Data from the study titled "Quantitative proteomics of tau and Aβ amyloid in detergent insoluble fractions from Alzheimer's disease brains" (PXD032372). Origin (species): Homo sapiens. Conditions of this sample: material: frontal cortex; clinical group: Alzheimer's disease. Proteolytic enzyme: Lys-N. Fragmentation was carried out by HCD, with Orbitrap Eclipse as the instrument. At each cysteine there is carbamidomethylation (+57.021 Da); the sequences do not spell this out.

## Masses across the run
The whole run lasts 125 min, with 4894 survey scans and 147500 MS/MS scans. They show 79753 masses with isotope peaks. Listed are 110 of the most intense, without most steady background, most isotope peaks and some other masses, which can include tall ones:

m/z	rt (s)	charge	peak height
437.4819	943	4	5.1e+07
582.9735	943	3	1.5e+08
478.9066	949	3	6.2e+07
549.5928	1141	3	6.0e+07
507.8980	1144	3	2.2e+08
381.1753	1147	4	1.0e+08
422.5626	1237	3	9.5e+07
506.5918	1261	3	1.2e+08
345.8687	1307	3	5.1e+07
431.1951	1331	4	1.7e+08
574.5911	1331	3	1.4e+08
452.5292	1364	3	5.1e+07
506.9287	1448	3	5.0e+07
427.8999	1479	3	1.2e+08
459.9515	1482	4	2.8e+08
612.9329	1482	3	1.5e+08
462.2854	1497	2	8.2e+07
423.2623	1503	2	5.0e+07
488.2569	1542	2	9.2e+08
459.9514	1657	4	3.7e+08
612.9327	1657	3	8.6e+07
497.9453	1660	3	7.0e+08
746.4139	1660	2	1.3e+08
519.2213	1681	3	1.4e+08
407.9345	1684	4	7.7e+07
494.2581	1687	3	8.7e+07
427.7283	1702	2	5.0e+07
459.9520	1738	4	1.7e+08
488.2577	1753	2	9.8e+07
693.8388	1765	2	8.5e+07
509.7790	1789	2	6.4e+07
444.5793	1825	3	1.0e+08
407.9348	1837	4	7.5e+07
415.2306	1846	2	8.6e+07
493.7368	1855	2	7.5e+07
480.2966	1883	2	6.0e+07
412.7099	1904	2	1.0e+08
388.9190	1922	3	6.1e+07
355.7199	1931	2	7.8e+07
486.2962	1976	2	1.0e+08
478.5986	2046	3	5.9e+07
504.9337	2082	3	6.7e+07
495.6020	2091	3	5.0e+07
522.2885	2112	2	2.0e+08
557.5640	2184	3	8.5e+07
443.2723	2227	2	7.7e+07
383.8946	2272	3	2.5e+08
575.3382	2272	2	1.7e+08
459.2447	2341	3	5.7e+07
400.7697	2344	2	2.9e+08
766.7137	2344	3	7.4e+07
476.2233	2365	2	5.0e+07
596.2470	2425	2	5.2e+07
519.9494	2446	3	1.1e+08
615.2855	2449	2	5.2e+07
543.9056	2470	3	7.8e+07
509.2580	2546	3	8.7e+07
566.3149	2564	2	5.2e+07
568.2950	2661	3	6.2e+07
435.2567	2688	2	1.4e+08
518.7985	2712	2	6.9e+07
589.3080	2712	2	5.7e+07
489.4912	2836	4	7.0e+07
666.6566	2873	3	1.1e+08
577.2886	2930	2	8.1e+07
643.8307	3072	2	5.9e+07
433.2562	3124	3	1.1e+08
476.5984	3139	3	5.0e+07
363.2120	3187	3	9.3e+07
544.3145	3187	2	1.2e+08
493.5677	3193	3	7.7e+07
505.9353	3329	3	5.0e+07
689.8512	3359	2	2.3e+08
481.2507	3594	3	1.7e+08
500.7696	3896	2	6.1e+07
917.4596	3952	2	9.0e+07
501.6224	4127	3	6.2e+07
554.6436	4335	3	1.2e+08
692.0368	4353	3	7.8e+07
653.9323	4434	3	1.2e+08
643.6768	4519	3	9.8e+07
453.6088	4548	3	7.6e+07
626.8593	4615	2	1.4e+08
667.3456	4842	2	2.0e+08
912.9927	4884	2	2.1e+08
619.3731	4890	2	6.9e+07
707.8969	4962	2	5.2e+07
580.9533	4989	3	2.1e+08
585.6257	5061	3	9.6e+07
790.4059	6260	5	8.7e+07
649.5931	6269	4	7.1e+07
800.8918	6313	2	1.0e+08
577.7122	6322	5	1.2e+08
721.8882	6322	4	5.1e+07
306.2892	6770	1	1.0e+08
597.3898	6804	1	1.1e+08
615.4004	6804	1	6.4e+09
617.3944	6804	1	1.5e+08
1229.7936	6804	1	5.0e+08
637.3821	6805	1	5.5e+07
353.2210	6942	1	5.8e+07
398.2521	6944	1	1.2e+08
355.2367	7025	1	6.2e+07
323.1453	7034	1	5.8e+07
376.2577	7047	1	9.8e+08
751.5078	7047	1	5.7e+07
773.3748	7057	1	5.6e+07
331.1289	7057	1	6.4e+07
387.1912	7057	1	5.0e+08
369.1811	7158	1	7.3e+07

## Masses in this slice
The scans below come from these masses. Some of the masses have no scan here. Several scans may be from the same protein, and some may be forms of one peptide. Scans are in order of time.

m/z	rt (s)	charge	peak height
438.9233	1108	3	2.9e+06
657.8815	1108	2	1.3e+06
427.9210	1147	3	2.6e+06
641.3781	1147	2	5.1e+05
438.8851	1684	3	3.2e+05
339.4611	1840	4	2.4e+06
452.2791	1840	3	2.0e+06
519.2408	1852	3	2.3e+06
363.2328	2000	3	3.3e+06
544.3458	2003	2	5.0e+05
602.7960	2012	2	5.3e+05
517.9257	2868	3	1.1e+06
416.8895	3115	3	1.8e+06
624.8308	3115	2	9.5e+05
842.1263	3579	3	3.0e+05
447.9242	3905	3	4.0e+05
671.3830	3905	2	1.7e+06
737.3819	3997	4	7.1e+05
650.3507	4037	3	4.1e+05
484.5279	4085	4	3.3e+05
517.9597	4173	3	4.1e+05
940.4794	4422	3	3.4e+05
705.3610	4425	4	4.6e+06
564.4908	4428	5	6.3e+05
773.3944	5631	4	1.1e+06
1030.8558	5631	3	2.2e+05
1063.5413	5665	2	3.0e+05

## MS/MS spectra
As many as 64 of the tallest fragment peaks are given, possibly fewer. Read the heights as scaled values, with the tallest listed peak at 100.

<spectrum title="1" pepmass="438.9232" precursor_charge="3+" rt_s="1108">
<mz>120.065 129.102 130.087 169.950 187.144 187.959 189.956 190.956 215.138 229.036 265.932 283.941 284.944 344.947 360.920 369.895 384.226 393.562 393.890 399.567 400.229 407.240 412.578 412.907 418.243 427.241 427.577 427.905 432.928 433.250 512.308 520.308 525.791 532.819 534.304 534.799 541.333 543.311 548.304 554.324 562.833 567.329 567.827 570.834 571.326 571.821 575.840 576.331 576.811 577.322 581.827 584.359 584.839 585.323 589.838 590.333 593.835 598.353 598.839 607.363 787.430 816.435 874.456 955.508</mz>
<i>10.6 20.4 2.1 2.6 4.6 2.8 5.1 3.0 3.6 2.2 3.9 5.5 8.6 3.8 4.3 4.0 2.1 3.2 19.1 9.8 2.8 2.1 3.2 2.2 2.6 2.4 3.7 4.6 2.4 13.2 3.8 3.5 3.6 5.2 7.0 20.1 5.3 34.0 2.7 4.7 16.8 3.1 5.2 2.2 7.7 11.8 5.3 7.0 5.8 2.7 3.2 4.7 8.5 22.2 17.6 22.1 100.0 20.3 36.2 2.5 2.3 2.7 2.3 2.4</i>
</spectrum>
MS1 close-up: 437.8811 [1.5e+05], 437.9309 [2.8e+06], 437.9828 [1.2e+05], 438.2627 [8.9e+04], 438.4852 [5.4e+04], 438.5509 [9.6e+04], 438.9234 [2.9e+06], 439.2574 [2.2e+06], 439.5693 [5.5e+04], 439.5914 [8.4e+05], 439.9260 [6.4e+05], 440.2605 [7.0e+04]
Assignment: KTLRQIRQGNT
Certainty: 99%
Source protein: Ezrin (EZR, P15311) (or a close relative)
Interpreted peaks:
y10++	593.835
y9++	543.311
y10-NH3++	585.323
b10++	598.353
y9-NH3++	534.799
b10-NH3++	589.838
p-NH3+++	433.250
y1	120.065
y9-H2O++	534.304
b9++	541.333
b9-NH3++	532.819
int TL-CO	187.144
int TL	215.138
y7	816.435
y8-NH3	955.508

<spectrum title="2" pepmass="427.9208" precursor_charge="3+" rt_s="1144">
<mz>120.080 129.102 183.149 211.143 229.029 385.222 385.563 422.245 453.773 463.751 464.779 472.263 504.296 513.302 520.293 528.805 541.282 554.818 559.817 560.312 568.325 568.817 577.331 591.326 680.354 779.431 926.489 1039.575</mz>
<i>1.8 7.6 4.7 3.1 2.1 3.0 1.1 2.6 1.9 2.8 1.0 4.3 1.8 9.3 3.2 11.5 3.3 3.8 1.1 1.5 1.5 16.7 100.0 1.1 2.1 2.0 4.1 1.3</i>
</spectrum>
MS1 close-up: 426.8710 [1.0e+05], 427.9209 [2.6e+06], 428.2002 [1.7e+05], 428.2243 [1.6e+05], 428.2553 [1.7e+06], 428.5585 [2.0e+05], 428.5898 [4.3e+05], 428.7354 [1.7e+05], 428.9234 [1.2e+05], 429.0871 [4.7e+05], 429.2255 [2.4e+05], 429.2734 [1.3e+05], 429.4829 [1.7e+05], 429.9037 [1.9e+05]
Assignment: KPLFVRHRTQ
Certainty: 90%
Source protein: Cytochrome b-c1 complex subunit Rieske, mitochondrial (UQCRFS1, P47985) (or a close relative)
Interpreted peaks:
y9++	577.331
y9-NH3++	568.817
y8++	528.805
int PL-CO	183.149
y7++	472.263
y7-NH3	926.489
y4	541.282
y8-NH3++	520.293
int PL	211.143
y9+++	385.222
y7-NH3++	463.751
p-NH3+++	422.245
y5-NH3	680.354
y6-NH3	779.431
immonium F	120.080
y9-H2O++	568.325
y8-NH3	1039.575

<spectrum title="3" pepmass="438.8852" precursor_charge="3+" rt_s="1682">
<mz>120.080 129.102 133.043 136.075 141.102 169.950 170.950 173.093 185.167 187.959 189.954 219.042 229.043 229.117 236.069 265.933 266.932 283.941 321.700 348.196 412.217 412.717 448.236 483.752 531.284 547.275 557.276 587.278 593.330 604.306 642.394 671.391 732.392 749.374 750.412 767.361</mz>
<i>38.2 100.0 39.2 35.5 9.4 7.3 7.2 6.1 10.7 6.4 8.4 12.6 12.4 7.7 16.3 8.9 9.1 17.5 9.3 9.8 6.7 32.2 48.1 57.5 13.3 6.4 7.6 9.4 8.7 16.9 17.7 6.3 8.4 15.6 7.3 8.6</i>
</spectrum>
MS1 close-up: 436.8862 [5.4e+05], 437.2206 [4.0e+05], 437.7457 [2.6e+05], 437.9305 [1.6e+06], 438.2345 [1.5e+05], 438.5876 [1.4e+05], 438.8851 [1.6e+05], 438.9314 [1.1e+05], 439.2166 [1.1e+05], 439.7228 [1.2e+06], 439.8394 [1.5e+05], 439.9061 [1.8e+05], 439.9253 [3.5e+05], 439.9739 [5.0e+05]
Assignment: KSGTALHEAALCG
Certainty: 90%
Source protein: Caskin-1 (CASKIN1, Q8WXD9)
Interpreted peaks:
b10++	483.752
b9++	448.236
immonium C(cam)	133.043
b8++	412.717
y2	236.069
b7++	348.196

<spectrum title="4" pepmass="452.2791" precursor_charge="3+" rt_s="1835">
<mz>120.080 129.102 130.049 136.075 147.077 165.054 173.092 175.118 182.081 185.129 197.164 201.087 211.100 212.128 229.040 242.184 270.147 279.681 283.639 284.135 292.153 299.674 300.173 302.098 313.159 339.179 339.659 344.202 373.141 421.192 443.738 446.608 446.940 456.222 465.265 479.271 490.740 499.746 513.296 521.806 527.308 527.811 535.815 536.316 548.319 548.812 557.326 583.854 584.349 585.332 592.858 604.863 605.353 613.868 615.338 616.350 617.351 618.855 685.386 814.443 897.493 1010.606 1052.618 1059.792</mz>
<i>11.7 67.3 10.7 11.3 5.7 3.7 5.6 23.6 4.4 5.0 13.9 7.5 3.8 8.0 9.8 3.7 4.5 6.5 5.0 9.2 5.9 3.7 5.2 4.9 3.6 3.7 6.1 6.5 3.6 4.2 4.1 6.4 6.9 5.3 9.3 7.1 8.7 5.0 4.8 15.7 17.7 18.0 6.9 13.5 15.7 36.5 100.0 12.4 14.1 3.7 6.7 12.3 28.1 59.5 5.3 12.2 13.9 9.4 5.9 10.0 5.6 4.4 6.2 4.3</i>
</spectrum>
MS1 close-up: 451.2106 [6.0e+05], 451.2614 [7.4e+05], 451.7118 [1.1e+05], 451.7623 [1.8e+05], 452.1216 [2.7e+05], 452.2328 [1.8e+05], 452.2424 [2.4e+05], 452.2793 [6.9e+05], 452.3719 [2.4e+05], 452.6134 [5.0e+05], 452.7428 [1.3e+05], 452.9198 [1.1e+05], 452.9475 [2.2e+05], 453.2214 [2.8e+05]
Assignment: KIALLEEARRR
Certainty: 99%
Source protein: Ezrin (EZR, P15311)
Interpreted peaks:
y9++	557.326
y10++	613.868
y9-NH3++	548.812
y10-NH3++	605.353
y1	175.118
y9-H2O++	548.319
y8++	521.806
y10-H2O++	604.863
y7++	465.265
int EA	201.087
p-NH3+++ iso1	446.940
y5++	344.202
y4++	279.681
p-NH3+++	446.608
int EA-CO	173.092
int IA	185.129
y8-NH3++	513.296
b2	242.184

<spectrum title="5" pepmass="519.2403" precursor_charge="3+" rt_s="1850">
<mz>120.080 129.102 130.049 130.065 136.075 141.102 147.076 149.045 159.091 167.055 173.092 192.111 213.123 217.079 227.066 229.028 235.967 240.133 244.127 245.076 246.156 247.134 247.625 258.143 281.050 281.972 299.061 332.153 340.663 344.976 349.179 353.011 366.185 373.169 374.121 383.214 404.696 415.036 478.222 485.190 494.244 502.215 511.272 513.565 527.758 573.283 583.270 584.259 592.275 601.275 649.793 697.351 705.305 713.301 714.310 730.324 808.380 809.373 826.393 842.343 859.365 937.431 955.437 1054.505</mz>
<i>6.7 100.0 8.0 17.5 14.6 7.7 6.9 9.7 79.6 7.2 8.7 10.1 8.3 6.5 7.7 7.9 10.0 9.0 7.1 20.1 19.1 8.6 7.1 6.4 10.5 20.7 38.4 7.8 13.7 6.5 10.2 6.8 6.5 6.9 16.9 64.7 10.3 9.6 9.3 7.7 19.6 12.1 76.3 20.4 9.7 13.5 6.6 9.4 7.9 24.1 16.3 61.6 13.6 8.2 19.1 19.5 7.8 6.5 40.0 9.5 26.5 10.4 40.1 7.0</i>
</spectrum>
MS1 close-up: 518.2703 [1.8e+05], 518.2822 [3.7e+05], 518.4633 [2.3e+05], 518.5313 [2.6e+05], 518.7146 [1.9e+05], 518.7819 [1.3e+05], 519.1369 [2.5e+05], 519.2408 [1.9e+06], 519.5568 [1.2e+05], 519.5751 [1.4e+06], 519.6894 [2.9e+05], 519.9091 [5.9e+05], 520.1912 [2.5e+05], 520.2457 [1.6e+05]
Assignment: KEDEVEEWQHRA
Certainty: 99%
Source protein: Ezrin (EZR, P15311)
Interpreted peaks:
immonium W	159.091
y4	511.272
y3	383.214
y5	697.351
y7	955.437
y6	826.393
b7	859.365
b5	601.275
p-NH3+++	513.565
int ED	245.076
y4-NH3	494.244
b6	730.324
y2	246.156
y11++	714.310
int EDE	374.121
y10++	649.793
y5-NH3++	340.663
y11-H2O++	705.305
a5	573.283
b4	502.215
y7-H2O	937.431
y6-H2O++	404.696
y5++	349.179
y3++	192.111
y8++	527.758
b7-NH3	842.343
b5-NH3	584.259
y7++	478.222
b2-H2O	240.133
b6-NH3	713.301
y9++	592.275
y6-H2O	808.380
int ED-H2O	227.066
b4-NH3	485.190
y4-NH3++	247.625
y8	1054.505
b3	373.169
b5-H2O	583.270
y6-NH3	809.373
int ED-CO	217.079
y3-NH3	366.185
b2	258.143

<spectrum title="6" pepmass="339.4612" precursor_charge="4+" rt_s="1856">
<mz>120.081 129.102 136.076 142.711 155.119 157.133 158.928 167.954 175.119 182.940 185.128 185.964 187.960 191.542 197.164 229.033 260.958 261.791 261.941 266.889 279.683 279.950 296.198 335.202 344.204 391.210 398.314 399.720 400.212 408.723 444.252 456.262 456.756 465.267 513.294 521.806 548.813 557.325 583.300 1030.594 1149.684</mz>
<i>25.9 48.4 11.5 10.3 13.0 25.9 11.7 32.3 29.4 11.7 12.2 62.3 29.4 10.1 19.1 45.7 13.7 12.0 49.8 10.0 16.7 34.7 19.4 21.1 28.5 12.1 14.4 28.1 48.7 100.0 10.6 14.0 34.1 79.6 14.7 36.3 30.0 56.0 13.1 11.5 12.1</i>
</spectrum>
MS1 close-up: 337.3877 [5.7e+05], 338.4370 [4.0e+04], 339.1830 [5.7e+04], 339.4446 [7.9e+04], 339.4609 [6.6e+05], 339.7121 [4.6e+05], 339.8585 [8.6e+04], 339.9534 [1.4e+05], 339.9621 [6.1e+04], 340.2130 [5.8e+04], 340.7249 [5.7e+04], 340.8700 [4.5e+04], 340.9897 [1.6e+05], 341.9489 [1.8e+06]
The same neutral mass as scan 4, at another charge and at about the same time. Recurring here: scan 4's y1, y4++, y5++, y7++, y8++ and y9++.
Assignment: KIALLEEARRR
Certainty: 99%
Source protein: Ezrin (EZR, P15311)
Interpreted peaks:
y6++	408.723
y7++	465.267
y9++	557.325
y6-NH3++	400.212
y8++	521.806
y7-NH3++	456.756
y9-NH3++	548.813
y1	175.119
y5++	344.204
y6-H2O++	399.720
int IA-CO	157.133
p-NH3++++	335.202
b3-NH3	296.198
y4++	279.683
y8-NH3++	513.294
y7-H2O++	456.262
int IA	185.128

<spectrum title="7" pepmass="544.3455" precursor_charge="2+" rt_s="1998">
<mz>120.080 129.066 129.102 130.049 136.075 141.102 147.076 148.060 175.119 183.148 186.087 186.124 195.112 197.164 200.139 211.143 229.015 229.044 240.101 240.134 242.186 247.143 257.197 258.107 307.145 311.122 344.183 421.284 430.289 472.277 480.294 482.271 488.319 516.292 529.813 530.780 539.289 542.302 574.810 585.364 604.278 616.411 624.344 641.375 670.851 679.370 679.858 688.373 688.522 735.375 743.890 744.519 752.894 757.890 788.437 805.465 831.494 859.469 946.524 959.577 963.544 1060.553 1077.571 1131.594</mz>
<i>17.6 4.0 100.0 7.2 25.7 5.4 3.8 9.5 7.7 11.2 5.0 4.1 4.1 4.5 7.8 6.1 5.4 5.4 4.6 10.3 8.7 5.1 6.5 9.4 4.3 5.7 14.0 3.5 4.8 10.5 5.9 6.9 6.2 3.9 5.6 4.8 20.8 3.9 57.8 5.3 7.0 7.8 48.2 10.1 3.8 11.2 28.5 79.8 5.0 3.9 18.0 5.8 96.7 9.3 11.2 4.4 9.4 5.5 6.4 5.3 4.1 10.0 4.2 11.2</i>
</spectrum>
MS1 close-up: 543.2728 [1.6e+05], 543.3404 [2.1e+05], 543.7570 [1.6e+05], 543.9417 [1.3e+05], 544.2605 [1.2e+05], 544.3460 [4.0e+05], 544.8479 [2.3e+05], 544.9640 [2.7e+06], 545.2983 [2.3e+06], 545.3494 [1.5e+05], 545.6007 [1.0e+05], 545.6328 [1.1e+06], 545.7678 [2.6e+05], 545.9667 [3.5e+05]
Assignment: KKFVIKPID
Certainty: 90%
Source protein: Ezrin (EZR, P15311) (or a close relative)
Interpreted peaks:
immonium F	120.080
y3	344.183
y4	472.277
y7	831.494
b5	616.411
b2	257.197
y8++	480.294
b6	744.519
y5	585.364
y8	959.577
b7++	421.284

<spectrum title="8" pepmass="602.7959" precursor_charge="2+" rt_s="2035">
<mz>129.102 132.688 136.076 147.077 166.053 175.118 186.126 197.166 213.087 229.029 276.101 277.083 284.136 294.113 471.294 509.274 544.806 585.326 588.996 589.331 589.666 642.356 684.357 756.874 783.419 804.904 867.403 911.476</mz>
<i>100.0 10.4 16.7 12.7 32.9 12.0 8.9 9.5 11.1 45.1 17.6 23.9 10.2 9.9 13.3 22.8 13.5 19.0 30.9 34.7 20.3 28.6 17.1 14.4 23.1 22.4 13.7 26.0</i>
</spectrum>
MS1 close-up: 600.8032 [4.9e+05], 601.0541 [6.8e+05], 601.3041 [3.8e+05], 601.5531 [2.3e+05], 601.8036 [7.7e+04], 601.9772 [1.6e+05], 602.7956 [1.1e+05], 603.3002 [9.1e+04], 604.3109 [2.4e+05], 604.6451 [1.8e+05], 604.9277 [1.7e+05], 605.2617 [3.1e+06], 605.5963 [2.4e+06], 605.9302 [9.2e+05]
Assignment: KPDTIEVQQM[+15.9949]
Certainty: 90%
Source protein: Ezrin (EZR, P15311) (or a close relative)
Interpreted peaks:
y1	166.053
b8	911.476
y2-NH3	277.083
b7	783.419
y2-H2O	276.101
b6	684.357
y2	294.113

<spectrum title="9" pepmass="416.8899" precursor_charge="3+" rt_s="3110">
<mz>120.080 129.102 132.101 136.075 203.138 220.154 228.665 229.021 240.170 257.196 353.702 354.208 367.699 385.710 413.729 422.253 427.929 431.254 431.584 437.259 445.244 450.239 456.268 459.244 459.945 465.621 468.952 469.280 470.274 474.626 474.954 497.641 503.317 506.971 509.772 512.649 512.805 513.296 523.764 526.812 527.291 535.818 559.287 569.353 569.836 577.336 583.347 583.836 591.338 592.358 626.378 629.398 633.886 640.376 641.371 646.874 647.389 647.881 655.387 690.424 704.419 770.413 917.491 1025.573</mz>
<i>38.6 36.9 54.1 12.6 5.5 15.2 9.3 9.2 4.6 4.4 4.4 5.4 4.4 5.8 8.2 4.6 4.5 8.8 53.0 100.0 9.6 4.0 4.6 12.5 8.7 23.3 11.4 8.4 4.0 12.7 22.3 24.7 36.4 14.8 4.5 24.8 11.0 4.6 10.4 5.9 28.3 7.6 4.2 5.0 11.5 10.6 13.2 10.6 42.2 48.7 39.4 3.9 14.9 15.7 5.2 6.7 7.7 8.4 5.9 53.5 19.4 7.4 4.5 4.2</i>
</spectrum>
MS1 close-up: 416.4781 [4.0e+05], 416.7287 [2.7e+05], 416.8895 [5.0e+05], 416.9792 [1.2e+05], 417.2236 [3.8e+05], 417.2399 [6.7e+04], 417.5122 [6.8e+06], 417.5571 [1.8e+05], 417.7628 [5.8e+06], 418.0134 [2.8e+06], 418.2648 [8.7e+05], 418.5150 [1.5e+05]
Assignment: KQRIDEFEAL
Certainty: 90%
Source protein: Ezrin (EZR, P15311)
Interpreted peaks:
y1	132.101
b2-H2O++	120.080
b7++	459.244
b8++	523.764
b6	770.413
b6++	385.710
y2	203.138
b5	641.371
b9++	559.287
b7-H2O++	450.239

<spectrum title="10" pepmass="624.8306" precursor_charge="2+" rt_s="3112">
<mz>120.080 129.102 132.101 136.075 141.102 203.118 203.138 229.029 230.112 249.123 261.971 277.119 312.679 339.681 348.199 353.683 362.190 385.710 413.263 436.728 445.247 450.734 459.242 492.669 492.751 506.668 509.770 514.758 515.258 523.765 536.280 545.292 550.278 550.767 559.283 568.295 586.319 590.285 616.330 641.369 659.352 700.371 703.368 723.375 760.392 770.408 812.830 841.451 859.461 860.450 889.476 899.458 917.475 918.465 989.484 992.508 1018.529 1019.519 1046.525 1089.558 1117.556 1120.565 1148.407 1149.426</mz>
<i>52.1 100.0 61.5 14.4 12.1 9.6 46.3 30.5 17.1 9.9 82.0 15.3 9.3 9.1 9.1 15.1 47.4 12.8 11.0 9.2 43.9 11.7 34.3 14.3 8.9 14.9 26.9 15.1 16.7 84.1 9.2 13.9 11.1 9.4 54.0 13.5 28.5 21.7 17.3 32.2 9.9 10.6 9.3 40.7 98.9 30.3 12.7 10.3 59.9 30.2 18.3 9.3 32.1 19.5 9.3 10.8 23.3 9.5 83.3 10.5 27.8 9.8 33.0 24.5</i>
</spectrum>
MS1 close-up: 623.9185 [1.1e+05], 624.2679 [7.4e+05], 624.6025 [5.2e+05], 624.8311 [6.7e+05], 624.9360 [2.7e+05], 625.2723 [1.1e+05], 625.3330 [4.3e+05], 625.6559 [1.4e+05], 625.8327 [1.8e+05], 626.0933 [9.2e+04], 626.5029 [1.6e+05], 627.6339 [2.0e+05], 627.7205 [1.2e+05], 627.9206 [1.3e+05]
Same neutral mass as scan 9, in a different charge state and at about the same time. The peaks in common include scan 9's b5, b6, b6++, b7++, b8++, b9++, y1 and y2.
Assignment: KQRIDEFEAL
Certainty: 99%
Source protein: Ezrin (EZR, P15311)
Interpreted peaks:
b8++	523.765
b8	1046.525
y1	132.101
b9++	559.283
immonium F	120.080
y2	203.138
b7++	459.242
b5	641.369
b7	917.475
b6	770.408
b9	1117.556
a8	1018.529
y5-H2O	590.285
b8-NH3++	515.258
int EF	277.119
b8-H2O++	514.758
b6++	385.710
b7-NH3++	450.734
b9-H2O++	550.278
b3	413.263
y8	992.508
a9	1089.558
int EF-CO	249.123
y9	1120.565
b9-NH3++	550.767
b7-H2O	899.458
b5-NH3++	312.679

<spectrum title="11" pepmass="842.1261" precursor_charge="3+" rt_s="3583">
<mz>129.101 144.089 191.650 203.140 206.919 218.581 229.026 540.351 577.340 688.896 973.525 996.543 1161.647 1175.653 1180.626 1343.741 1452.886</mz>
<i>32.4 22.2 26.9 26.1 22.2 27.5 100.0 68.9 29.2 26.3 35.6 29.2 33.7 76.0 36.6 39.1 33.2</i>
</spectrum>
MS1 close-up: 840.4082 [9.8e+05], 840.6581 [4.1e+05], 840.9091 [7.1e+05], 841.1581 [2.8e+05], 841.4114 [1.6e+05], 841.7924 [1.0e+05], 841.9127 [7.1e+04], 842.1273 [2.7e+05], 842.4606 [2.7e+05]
Assignment: KAVAGLPSGSAGPSPAPSPARQPPAALA with an M+1 precursor
Certainty: 60%
Source protein: Caskin-1 (CASKIN1, Q8WXD9), if the peptide is right
Interpreted peaks:
y12	1175.653
b6	540.351
y14	1343.741
b14	1180.626
b12	996.543
y2	203.140

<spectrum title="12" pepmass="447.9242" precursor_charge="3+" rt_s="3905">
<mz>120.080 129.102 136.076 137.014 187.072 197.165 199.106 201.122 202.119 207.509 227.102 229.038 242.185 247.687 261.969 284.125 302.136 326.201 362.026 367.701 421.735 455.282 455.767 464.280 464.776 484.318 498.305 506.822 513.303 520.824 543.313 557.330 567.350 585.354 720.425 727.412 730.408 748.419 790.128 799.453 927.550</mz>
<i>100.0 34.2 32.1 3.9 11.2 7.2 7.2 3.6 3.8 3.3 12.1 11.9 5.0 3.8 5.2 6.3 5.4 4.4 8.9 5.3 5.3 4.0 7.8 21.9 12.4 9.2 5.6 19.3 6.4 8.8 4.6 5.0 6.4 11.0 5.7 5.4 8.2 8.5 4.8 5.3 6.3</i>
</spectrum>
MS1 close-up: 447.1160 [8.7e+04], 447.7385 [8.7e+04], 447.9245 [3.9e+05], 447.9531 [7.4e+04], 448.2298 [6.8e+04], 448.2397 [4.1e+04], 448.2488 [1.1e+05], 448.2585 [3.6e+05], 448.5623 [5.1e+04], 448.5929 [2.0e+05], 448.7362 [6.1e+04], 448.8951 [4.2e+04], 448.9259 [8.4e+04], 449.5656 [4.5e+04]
Assignment: KIEIKLSDIPEG
Certainty: 90%
Source protein: Cytochrome b-c1 complex subunit Rieske, mitochondrial (UQCRFS1, P47985) (or a close relative)
Interpreted peaks:
b8++	464.280
y2-H2O	187.072
b4	484.318
b9++	520.824
b8-NH3++	455.767
y3-H2O	284.125
b8	927.550
y3	302.136
b2	242.185
b8-H2O++	455.282

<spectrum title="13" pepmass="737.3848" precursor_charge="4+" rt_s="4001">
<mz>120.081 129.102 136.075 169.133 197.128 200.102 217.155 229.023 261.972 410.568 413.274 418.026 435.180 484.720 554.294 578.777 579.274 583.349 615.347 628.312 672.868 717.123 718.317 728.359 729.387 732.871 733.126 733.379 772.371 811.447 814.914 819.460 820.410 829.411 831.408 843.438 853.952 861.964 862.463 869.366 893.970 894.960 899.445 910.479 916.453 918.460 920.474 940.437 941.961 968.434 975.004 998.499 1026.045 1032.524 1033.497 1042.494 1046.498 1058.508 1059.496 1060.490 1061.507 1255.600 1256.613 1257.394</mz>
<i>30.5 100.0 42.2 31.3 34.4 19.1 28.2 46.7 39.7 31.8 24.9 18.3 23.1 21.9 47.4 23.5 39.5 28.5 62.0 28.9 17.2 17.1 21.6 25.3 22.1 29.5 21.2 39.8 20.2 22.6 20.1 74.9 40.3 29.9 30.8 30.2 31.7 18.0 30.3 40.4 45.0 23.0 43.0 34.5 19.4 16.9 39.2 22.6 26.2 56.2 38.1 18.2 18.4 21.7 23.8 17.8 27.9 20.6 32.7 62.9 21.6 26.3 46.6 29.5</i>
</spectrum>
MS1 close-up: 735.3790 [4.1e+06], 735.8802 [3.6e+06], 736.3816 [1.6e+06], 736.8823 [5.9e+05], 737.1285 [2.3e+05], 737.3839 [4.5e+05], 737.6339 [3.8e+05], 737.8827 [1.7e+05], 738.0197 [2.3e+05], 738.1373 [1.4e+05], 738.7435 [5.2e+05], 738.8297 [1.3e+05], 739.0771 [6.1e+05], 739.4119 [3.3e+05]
Assignment: KEIEQEAAVELSQLRDPQHDLDRVK
Certainty: 90%
Source protein: Cytochrome b-c1 complex subunit Rieske, mitochondrial (UQCRFS1, P47985)
Interpreted peaks:
y1-H2O	129.102
y9++	554.294
b8	899.445
p-NH3++++ iso1	733.379
b16++	920.474
y16++	975.004
y15++	910.479
y14++	853.952
p-H2O++++	732.871
b13++	728.359
p-NH3++++	733.126
b9	998.499

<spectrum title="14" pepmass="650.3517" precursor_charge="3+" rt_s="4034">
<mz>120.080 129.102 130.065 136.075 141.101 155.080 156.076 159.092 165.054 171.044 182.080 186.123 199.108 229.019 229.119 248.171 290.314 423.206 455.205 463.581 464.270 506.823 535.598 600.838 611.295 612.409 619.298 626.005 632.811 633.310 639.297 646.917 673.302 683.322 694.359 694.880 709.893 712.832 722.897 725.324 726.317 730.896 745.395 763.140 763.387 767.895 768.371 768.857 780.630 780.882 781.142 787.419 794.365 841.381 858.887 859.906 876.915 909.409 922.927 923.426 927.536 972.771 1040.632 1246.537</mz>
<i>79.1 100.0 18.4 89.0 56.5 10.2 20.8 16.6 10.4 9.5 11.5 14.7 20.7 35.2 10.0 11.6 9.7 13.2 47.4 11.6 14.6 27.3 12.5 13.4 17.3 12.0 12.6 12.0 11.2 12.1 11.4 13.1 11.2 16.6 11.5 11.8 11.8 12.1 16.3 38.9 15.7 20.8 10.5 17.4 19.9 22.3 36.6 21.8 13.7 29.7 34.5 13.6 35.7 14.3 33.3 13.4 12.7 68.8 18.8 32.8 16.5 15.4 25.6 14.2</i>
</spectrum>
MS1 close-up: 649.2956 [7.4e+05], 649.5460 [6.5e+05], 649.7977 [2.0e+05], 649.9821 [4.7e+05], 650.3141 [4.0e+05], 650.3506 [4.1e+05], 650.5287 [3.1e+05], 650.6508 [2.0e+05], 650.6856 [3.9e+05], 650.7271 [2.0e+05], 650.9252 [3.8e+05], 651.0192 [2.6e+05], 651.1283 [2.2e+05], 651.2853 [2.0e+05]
Relative to scan 12, this peptide measures about 607.28 Da heavier. Shared peaks include scan 12's b8 and b8++. Shifted by that mass: that scan's y3 to 909.409 (y8 here).
Assignment: KIEIKLSDIPEGKNM[+15.9949]AF
Certainty: 90%
Source protein: Cytochrome b-c1 complex subunit Rieske, mitochondrial (UQCRFS1, P47985) (or a close relative)
Interpreted peaks:
immonium F	120.080
y8	909.409
y8++	455.205
y7-H2O	794.365
b9	1040.632
y6	683.322
b8	927.536
b8++	464.270
y8-CH4SO++	423.206
b5	612.409

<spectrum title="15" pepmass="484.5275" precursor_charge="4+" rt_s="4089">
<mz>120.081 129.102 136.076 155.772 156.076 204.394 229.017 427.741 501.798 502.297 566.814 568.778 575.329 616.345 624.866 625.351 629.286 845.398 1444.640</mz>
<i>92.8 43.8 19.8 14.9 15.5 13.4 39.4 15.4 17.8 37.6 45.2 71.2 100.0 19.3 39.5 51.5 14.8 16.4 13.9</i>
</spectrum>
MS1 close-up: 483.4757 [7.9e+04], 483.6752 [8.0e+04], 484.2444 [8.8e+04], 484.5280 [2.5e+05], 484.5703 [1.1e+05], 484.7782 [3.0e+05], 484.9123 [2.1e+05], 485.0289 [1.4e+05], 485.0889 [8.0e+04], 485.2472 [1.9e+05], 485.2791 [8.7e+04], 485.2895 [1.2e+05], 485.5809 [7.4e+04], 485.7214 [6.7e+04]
Assignment: KKAPDFVFYAPRLRIN
Certainty: 90%
Source protein: Ezrin (EZR, P15311) (or a close relative)
Interpreted peaks:
y9++	575.329
immonium F	120.081
y9-NH3++	566.814
b2++	129.102
y10++	624.866
immonium Y	136.076
y10-NH3++	616.345
y8++	501.798

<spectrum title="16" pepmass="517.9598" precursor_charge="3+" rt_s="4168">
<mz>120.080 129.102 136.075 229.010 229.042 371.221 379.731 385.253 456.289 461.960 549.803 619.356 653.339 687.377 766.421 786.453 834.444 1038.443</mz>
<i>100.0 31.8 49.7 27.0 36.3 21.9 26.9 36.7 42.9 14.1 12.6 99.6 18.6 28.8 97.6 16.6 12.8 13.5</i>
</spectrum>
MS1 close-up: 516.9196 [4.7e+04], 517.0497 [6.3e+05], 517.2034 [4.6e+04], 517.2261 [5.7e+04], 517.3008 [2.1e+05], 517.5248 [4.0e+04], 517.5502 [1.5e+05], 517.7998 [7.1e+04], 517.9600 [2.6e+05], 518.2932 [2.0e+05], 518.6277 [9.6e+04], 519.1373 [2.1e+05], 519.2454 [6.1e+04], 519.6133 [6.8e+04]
Assignment: KKAPDFVFYAPRL
Certainty: 99%
Source protein: Ezrin (EZR, P15311) (or a close relative)
Interpreted peaks:
immonium F	120.080
y5	619.356
y6	766.421
immonium Y	136.075
y4	456.289
y3	385.253
b2++	129.102
b6	687.377
b7	786.453

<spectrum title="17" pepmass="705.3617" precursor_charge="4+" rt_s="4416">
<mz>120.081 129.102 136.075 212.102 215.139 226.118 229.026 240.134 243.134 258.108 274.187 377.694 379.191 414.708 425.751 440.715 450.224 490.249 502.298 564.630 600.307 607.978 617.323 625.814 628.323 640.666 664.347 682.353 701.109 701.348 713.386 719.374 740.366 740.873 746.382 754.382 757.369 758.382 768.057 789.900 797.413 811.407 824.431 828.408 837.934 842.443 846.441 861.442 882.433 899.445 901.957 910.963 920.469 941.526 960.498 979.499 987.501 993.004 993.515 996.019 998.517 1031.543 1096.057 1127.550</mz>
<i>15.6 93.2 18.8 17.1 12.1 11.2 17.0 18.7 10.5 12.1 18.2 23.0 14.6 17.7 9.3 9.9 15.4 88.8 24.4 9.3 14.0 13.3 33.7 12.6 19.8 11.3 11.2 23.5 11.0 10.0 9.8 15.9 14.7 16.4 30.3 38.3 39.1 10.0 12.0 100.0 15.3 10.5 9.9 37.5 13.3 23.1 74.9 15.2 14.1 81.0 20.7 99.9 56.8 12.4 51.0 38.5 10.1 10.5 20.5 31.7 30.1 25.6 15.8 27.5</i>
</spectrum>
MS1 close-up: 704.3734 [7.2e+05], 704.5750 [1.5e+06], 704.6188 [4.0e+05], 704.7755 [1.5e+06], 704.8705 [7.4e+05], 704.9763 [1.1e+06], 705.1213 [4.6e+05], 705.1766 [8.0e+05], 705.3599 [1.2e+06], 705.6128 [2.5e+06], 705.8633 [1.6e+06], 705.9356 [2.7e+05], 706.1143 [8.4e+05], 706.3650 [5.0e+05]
Against scan 13, this peptide measures about 128.09 Da lighter. Shared peaks include that scan's b8, b9 and b16++. Moved by the same mass, divided by the ion's charge: that scan's y9++ to 490.249 (y8++ here), y14++ to 789.900 (y13++ here), y15++ to 846.441 (y14++ here), y16++ to 910.963 (y15++ here).
Assignment: KEIEQEAAVELSQLRDPQHDLDRV
Certainty: 99%
Source protein: Cytochrome b-c1 complex subunit Rieske, mitochondrial (UQCRFS1, P47985)
Interpreted peaks:
y13++	789.900
y15++	910.963
y8++	490.249
b8	899.445
y14++	846.441
b16++	920.469
y16++	960.498
b6	757.369
y8	979.499
y6	754.382
b7	828.408
y5	617.323
y17++	996.019
y12++	746.382
b9	998.517
b10	1127.550
y18++	1031.543
y4	502.298
y11++	682.353
y6++	377.694
y15-H2O++	901.957
b5	628.323
b2-H2O	240.134
y2	274.187
b7++	414.708
y19++	1096.057
b8++	450.224
b6++	379.191
y7	882.433
y14-NH3++	837.934
y10++	625.814
int EI-CO	215.139
int EQ	258.108
y16+++	640.666
int PQ	226.118
b12++	664.347
p-NH3++++	701.109
int EI	243.134
y17-NH3++	987.501
y14+++	564.630

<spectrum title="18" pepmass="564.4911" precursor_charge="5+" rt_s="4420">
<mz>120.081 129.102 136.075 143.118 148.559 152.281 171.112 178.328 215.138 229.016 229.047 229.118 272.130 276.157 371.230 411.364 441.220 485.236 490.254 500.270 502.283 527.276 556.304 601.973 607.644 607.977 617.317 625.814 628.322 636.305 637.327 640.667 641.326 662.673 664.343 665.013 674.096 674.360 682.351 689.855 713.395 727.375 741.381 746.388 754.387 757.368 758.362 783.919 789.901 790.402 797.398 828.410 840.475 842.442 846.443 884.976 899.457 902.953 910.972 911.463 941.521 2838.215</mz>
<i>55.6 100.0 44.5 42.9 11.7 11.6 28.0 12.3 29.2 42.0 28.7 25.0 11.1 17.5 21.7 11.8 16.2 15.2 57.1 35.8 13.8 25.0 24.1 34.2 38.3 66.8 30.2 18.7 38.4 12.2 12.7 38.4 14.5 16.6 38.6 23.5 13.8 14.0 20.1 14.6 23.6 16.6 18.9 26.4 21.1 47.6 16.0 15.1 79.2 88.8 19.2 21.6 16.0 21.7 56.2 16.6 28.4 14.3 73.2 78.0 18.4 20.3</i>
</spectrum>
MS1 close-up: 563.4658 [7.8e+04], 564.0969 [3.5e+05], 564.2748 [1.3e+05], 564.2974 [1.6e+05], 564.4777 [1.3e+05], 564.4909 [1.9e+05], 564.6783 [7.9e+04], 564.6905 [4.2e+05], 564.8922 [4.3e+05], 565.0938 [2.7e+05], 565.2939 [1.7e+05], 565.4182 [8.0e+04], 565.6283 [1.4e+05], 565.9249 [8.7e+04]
The same neutral mass as scan 17, in a different charge state and at about the same time. Shared peaks include scan 17's y8++, y10++, y11++, y12++, y13++, y14++, y15++ and y16+++.
Assignment: KEIEQEAAVELSQLRDPQHDLDRV
Certainty: 99%
Source protein: Cytochrome b-c1 complex subunit Rieske, mitochondrial (UQCRFS1, P47985)
Interpreted peaks:
y13++ iso1	790.402
y13++	789.901
b16-H2O++	911.463
y15++	910.972
y15+++ iso1	607.977
y8++	490.254
y14++	846.443
b6	757.368
int AV-CO	143.118
b12++	664.343
b5	628.322
y16+++	640.667
y15+++	607.644
b4	500.270
y5	617.317
b8	899.457
int AV	171.112
y12++	746.388
int VE	229.118
b3	371.230
b7	828.410
y6	754.387
y11++	682.351
y10++	625.814
b8-H2O++	441.220

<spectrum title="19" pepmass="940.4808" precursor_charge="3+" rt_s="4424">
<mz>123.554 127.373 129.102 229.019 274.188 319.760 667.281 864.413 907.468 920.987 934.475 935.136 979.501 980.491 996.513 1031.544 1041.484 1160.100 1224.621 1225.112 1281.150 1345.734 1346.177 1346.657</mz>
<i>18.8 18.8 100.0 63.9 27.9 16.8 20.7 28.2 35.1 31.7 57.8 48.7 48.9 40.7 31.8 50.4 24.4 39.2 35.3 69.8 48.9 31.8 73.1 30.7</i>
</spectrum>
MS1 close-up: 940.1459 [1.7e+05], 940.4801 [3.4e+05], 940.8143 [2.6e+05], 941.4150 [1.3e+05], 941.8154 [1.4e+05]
Assignment: KEIEQEAAVELSQLRDPQHDLDRV with an M+1 precursor
Certainty: 90%
Source protein: Cytochrome b-c1 complex subunit Rieske, mitochondrial (UQCRFS1, P47985)
Interpreted peaks:
y21++ iso1	1225.112
p-NH3+++	934.475
y18++	1031.544
y8	979.501
y22++	1281.150
y20++	1160.100
y21++	1224.621
y2	274.188

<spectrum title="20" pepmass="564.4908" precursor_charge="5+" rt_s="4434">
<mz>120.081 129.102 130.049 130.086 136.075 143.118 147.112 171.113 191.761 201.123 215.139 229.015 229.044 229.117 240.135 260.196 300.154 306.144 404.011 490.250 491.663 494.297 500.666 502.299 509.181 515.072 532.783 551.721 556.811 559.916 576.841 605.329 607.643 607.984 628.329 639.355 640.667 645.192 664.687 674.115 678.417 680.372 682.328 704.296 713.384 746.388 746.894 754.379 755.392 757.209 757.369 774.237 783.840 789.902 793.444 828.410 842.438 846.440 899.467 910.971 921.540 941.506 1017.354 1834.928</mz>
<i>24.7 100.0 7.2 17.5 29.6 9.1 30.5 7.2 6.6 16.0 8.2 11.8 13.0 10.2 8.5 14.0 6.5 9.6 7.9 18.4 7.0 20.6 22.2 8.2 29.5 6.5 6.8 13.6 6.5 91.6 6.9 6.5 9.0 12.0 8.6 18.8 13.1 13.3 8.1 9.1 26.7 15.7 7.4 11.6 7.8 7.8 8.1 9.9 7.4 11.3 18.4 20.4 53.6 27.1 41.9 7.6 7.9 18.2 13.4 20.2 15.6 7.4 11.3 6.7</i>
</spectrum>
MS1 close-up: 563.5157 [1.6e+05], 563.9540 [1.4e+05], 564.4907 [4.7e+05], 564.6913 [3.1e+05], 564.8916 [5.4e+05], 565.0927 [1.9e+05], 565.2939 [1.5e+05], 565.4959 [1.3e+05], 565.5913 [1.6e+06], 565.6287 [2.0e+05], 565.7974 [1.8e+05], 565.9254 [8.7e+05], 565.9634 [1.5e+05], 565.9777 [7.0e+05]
Same neutral mass as scan 17, at another charge and at about the same time. The peaks in common include scan 17's y4, y6, y8++, y12++, y13++, y14++, y15++ and y16+++.
Assignment: KEIEQEAAVELSQLRDPQHDLDRV
Certainty: 90%
Source protein: Cytochrome b-c1 complex subunit Rieske, mitochondrial (UQCRFS1, P47985)
Interpreted peaks:
y13++	789.902
y15++	910.971
y8++	490.250
b6	757.369
y14++	846.440
y16+++	640.667
y6	754.379
y15+++	607.643
b5	628.329
b2-H2O	240.135
y4	502.299
y12++ iso1	746.894
y12++	746.388
b7	828.410

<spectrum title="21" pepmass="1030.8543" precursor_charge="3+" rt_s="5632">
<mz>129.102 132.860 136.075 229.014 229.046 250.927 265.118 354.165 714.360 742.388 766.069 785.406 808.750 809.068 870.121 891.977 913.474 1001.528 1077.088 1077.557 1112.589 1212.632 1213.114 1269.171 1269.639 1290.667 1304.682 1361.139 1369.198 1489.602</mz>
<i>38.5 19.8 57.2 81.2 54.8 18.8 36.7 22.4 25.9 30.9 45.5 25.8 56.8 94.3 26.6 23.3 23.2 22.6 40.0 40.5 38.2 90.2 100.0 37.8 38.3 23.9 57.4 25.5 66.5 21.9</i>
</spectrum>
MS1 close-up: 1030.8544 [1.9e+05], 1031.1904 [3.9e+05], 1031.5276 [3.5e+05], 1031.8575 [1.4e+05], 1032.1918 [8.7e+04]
Assignment: KEELERQAVDQIKSQEQLAAELAEYTA
Certainty: 90%
Source protein: Ezrin (EZR, P15311)
Interpreted peaks:
b21++	1212.632
b24++	1369.198
b23++	1304.682
immonium Y	136.075
b19++	1112.589
b22++	1269.171
b6	785.406
b15++	891.977
b7	913.474
y3	354.165

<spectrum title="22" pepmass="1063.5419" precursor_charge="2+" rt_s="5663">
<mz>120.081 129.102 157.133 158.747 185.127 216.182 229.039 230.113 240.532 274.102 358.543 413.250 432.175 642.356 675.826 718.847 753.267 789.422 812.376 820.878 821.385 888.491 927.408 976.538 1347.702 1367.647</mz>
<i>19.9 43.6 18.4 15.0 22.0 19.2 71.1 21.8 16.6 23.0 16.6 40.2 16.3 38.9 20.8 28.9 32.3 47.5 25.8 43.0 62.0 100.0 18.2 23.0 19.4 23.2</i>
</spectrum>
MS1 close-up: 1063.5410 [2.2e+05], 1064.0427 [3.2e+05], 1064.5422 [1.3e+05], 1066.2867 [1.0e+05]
Assignment: KNAVTQFVSSM[+15.9949]SASADVLALA
Certainty: 90%
Source protein: Cytochrome b-c1 complex subunit Rieske, mitochondrial (UQCRFS1, P47985) (or a close relative)
Interpreted peaks:
b8	888.491
b16++ iso1	821.385
b7	789.422
b16++	820.878
b4	413.250
b6	642.356
b14-H2O++	718.847
b16-NH3++	812.376
b13	1367.647
int SAD	274.102
y2-H2O	185.127
int TQ	230.113
b13-NH3++	675.826
immonium F	120.081

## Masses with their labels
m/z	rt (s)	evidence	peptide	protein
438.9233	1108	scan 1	KTLRQIRQGNT	EZR (or a close relative)
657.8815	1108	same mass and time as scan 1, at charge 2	KTLRQIRQGNT	EZR (or a close relative)
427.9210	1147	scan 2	KPLFVRHRTQ	UQCRFS1 (or a close relative)
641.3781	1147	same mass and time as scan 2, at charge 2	KPLFVRHRTQ	UQCRFS1 (or a close relative)
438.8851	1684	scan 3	KSGTALHEAALCG	CASKIN1
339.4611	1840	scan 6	KIALLEEARRR	EZR
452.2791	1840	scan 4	KIALLEEARRR	EZR
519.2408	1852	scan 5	KEDEVEEWQHRA	EZR
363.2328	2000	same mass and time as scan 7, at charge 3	KKFVIKPID	EZR (or a close relative)
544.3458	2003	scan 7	KKFVIKPID	EZR (or a close relative)
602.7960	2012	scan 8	KPDTIEVQQM[+15.9949]	EZR (or a close relative)
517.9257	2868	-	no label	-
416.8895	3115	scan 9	KQRIDEFEAL	EZR
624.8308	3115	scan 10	KQRIDEFEAL	EZR
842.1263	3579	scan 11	KAVAGLPSGSAGPSPAPSPARQPPAALA with an M+1 precursor (uncertain)	CASKIN1, if the peptide is right
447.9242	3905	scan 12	KIEIKLSDIPEG	UQCRFS1 (or a close relative)
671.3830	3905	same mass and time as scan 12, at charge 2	KIEIKLSDIPEG	UQCRFS1 (or a close relative)
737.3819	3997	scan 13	KEIEQEAAVELSQLRDPQHDLDRVK	UQCRFS1
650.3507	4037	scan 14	KIEIKLSDIPEGKNM[+15.9949]AF	UQCRFS1 (or a close relative)
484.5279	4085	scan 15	KKAPDFVFYAPRLRIN	EZR (or a close relative)
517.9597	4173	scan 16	KKAPDFVFYAPRL	EZR (or a close relative)
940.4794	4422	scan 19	KEIEQEAAVELSQLRDPQHDLDRV with an M+1 precursor	UQCRFS1
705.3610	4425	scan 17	KEIEQEAAVELSQLRDPQHDLDRV	UQCRFS1
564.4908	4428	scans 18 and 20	KEIEQEAAVELSQLRDPQHDLDRV	UQCRFS1
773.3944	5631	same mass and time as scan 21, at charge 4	KEELERQAVDQIKSQEQLAAELAEYTA	EZR
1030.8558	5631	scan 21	KEELERQAVDQIKSQEQLAAELAEYTA	EZR
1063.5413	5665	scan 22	KNAVTQFVSSM[+15.9949]SASADVLALA	UQCRFS1 (or a close relative)

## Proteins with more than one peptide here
- Scans 1, 4, 5, 6, 7, 8, 9, 10, 15, 16 and 21: 9 peptides of Ezrin (EZR, P15311). These scans cover residues 253-277, 296-305, 400-449 and 566-586 of its 586 residues. 5 of the peptides could also come from a close relative.
- Scans 2, 12, 13, 14, 17, 18, 19, 20 and 22: 6 peptides of Cytochrome b-c1 complex subunit Rieske, mitochondrial (UQCRFS1, P47985). These scans cover residues 130-167 and 172-206 of its 274 residues. 4 of the peptides could also come from a close relative.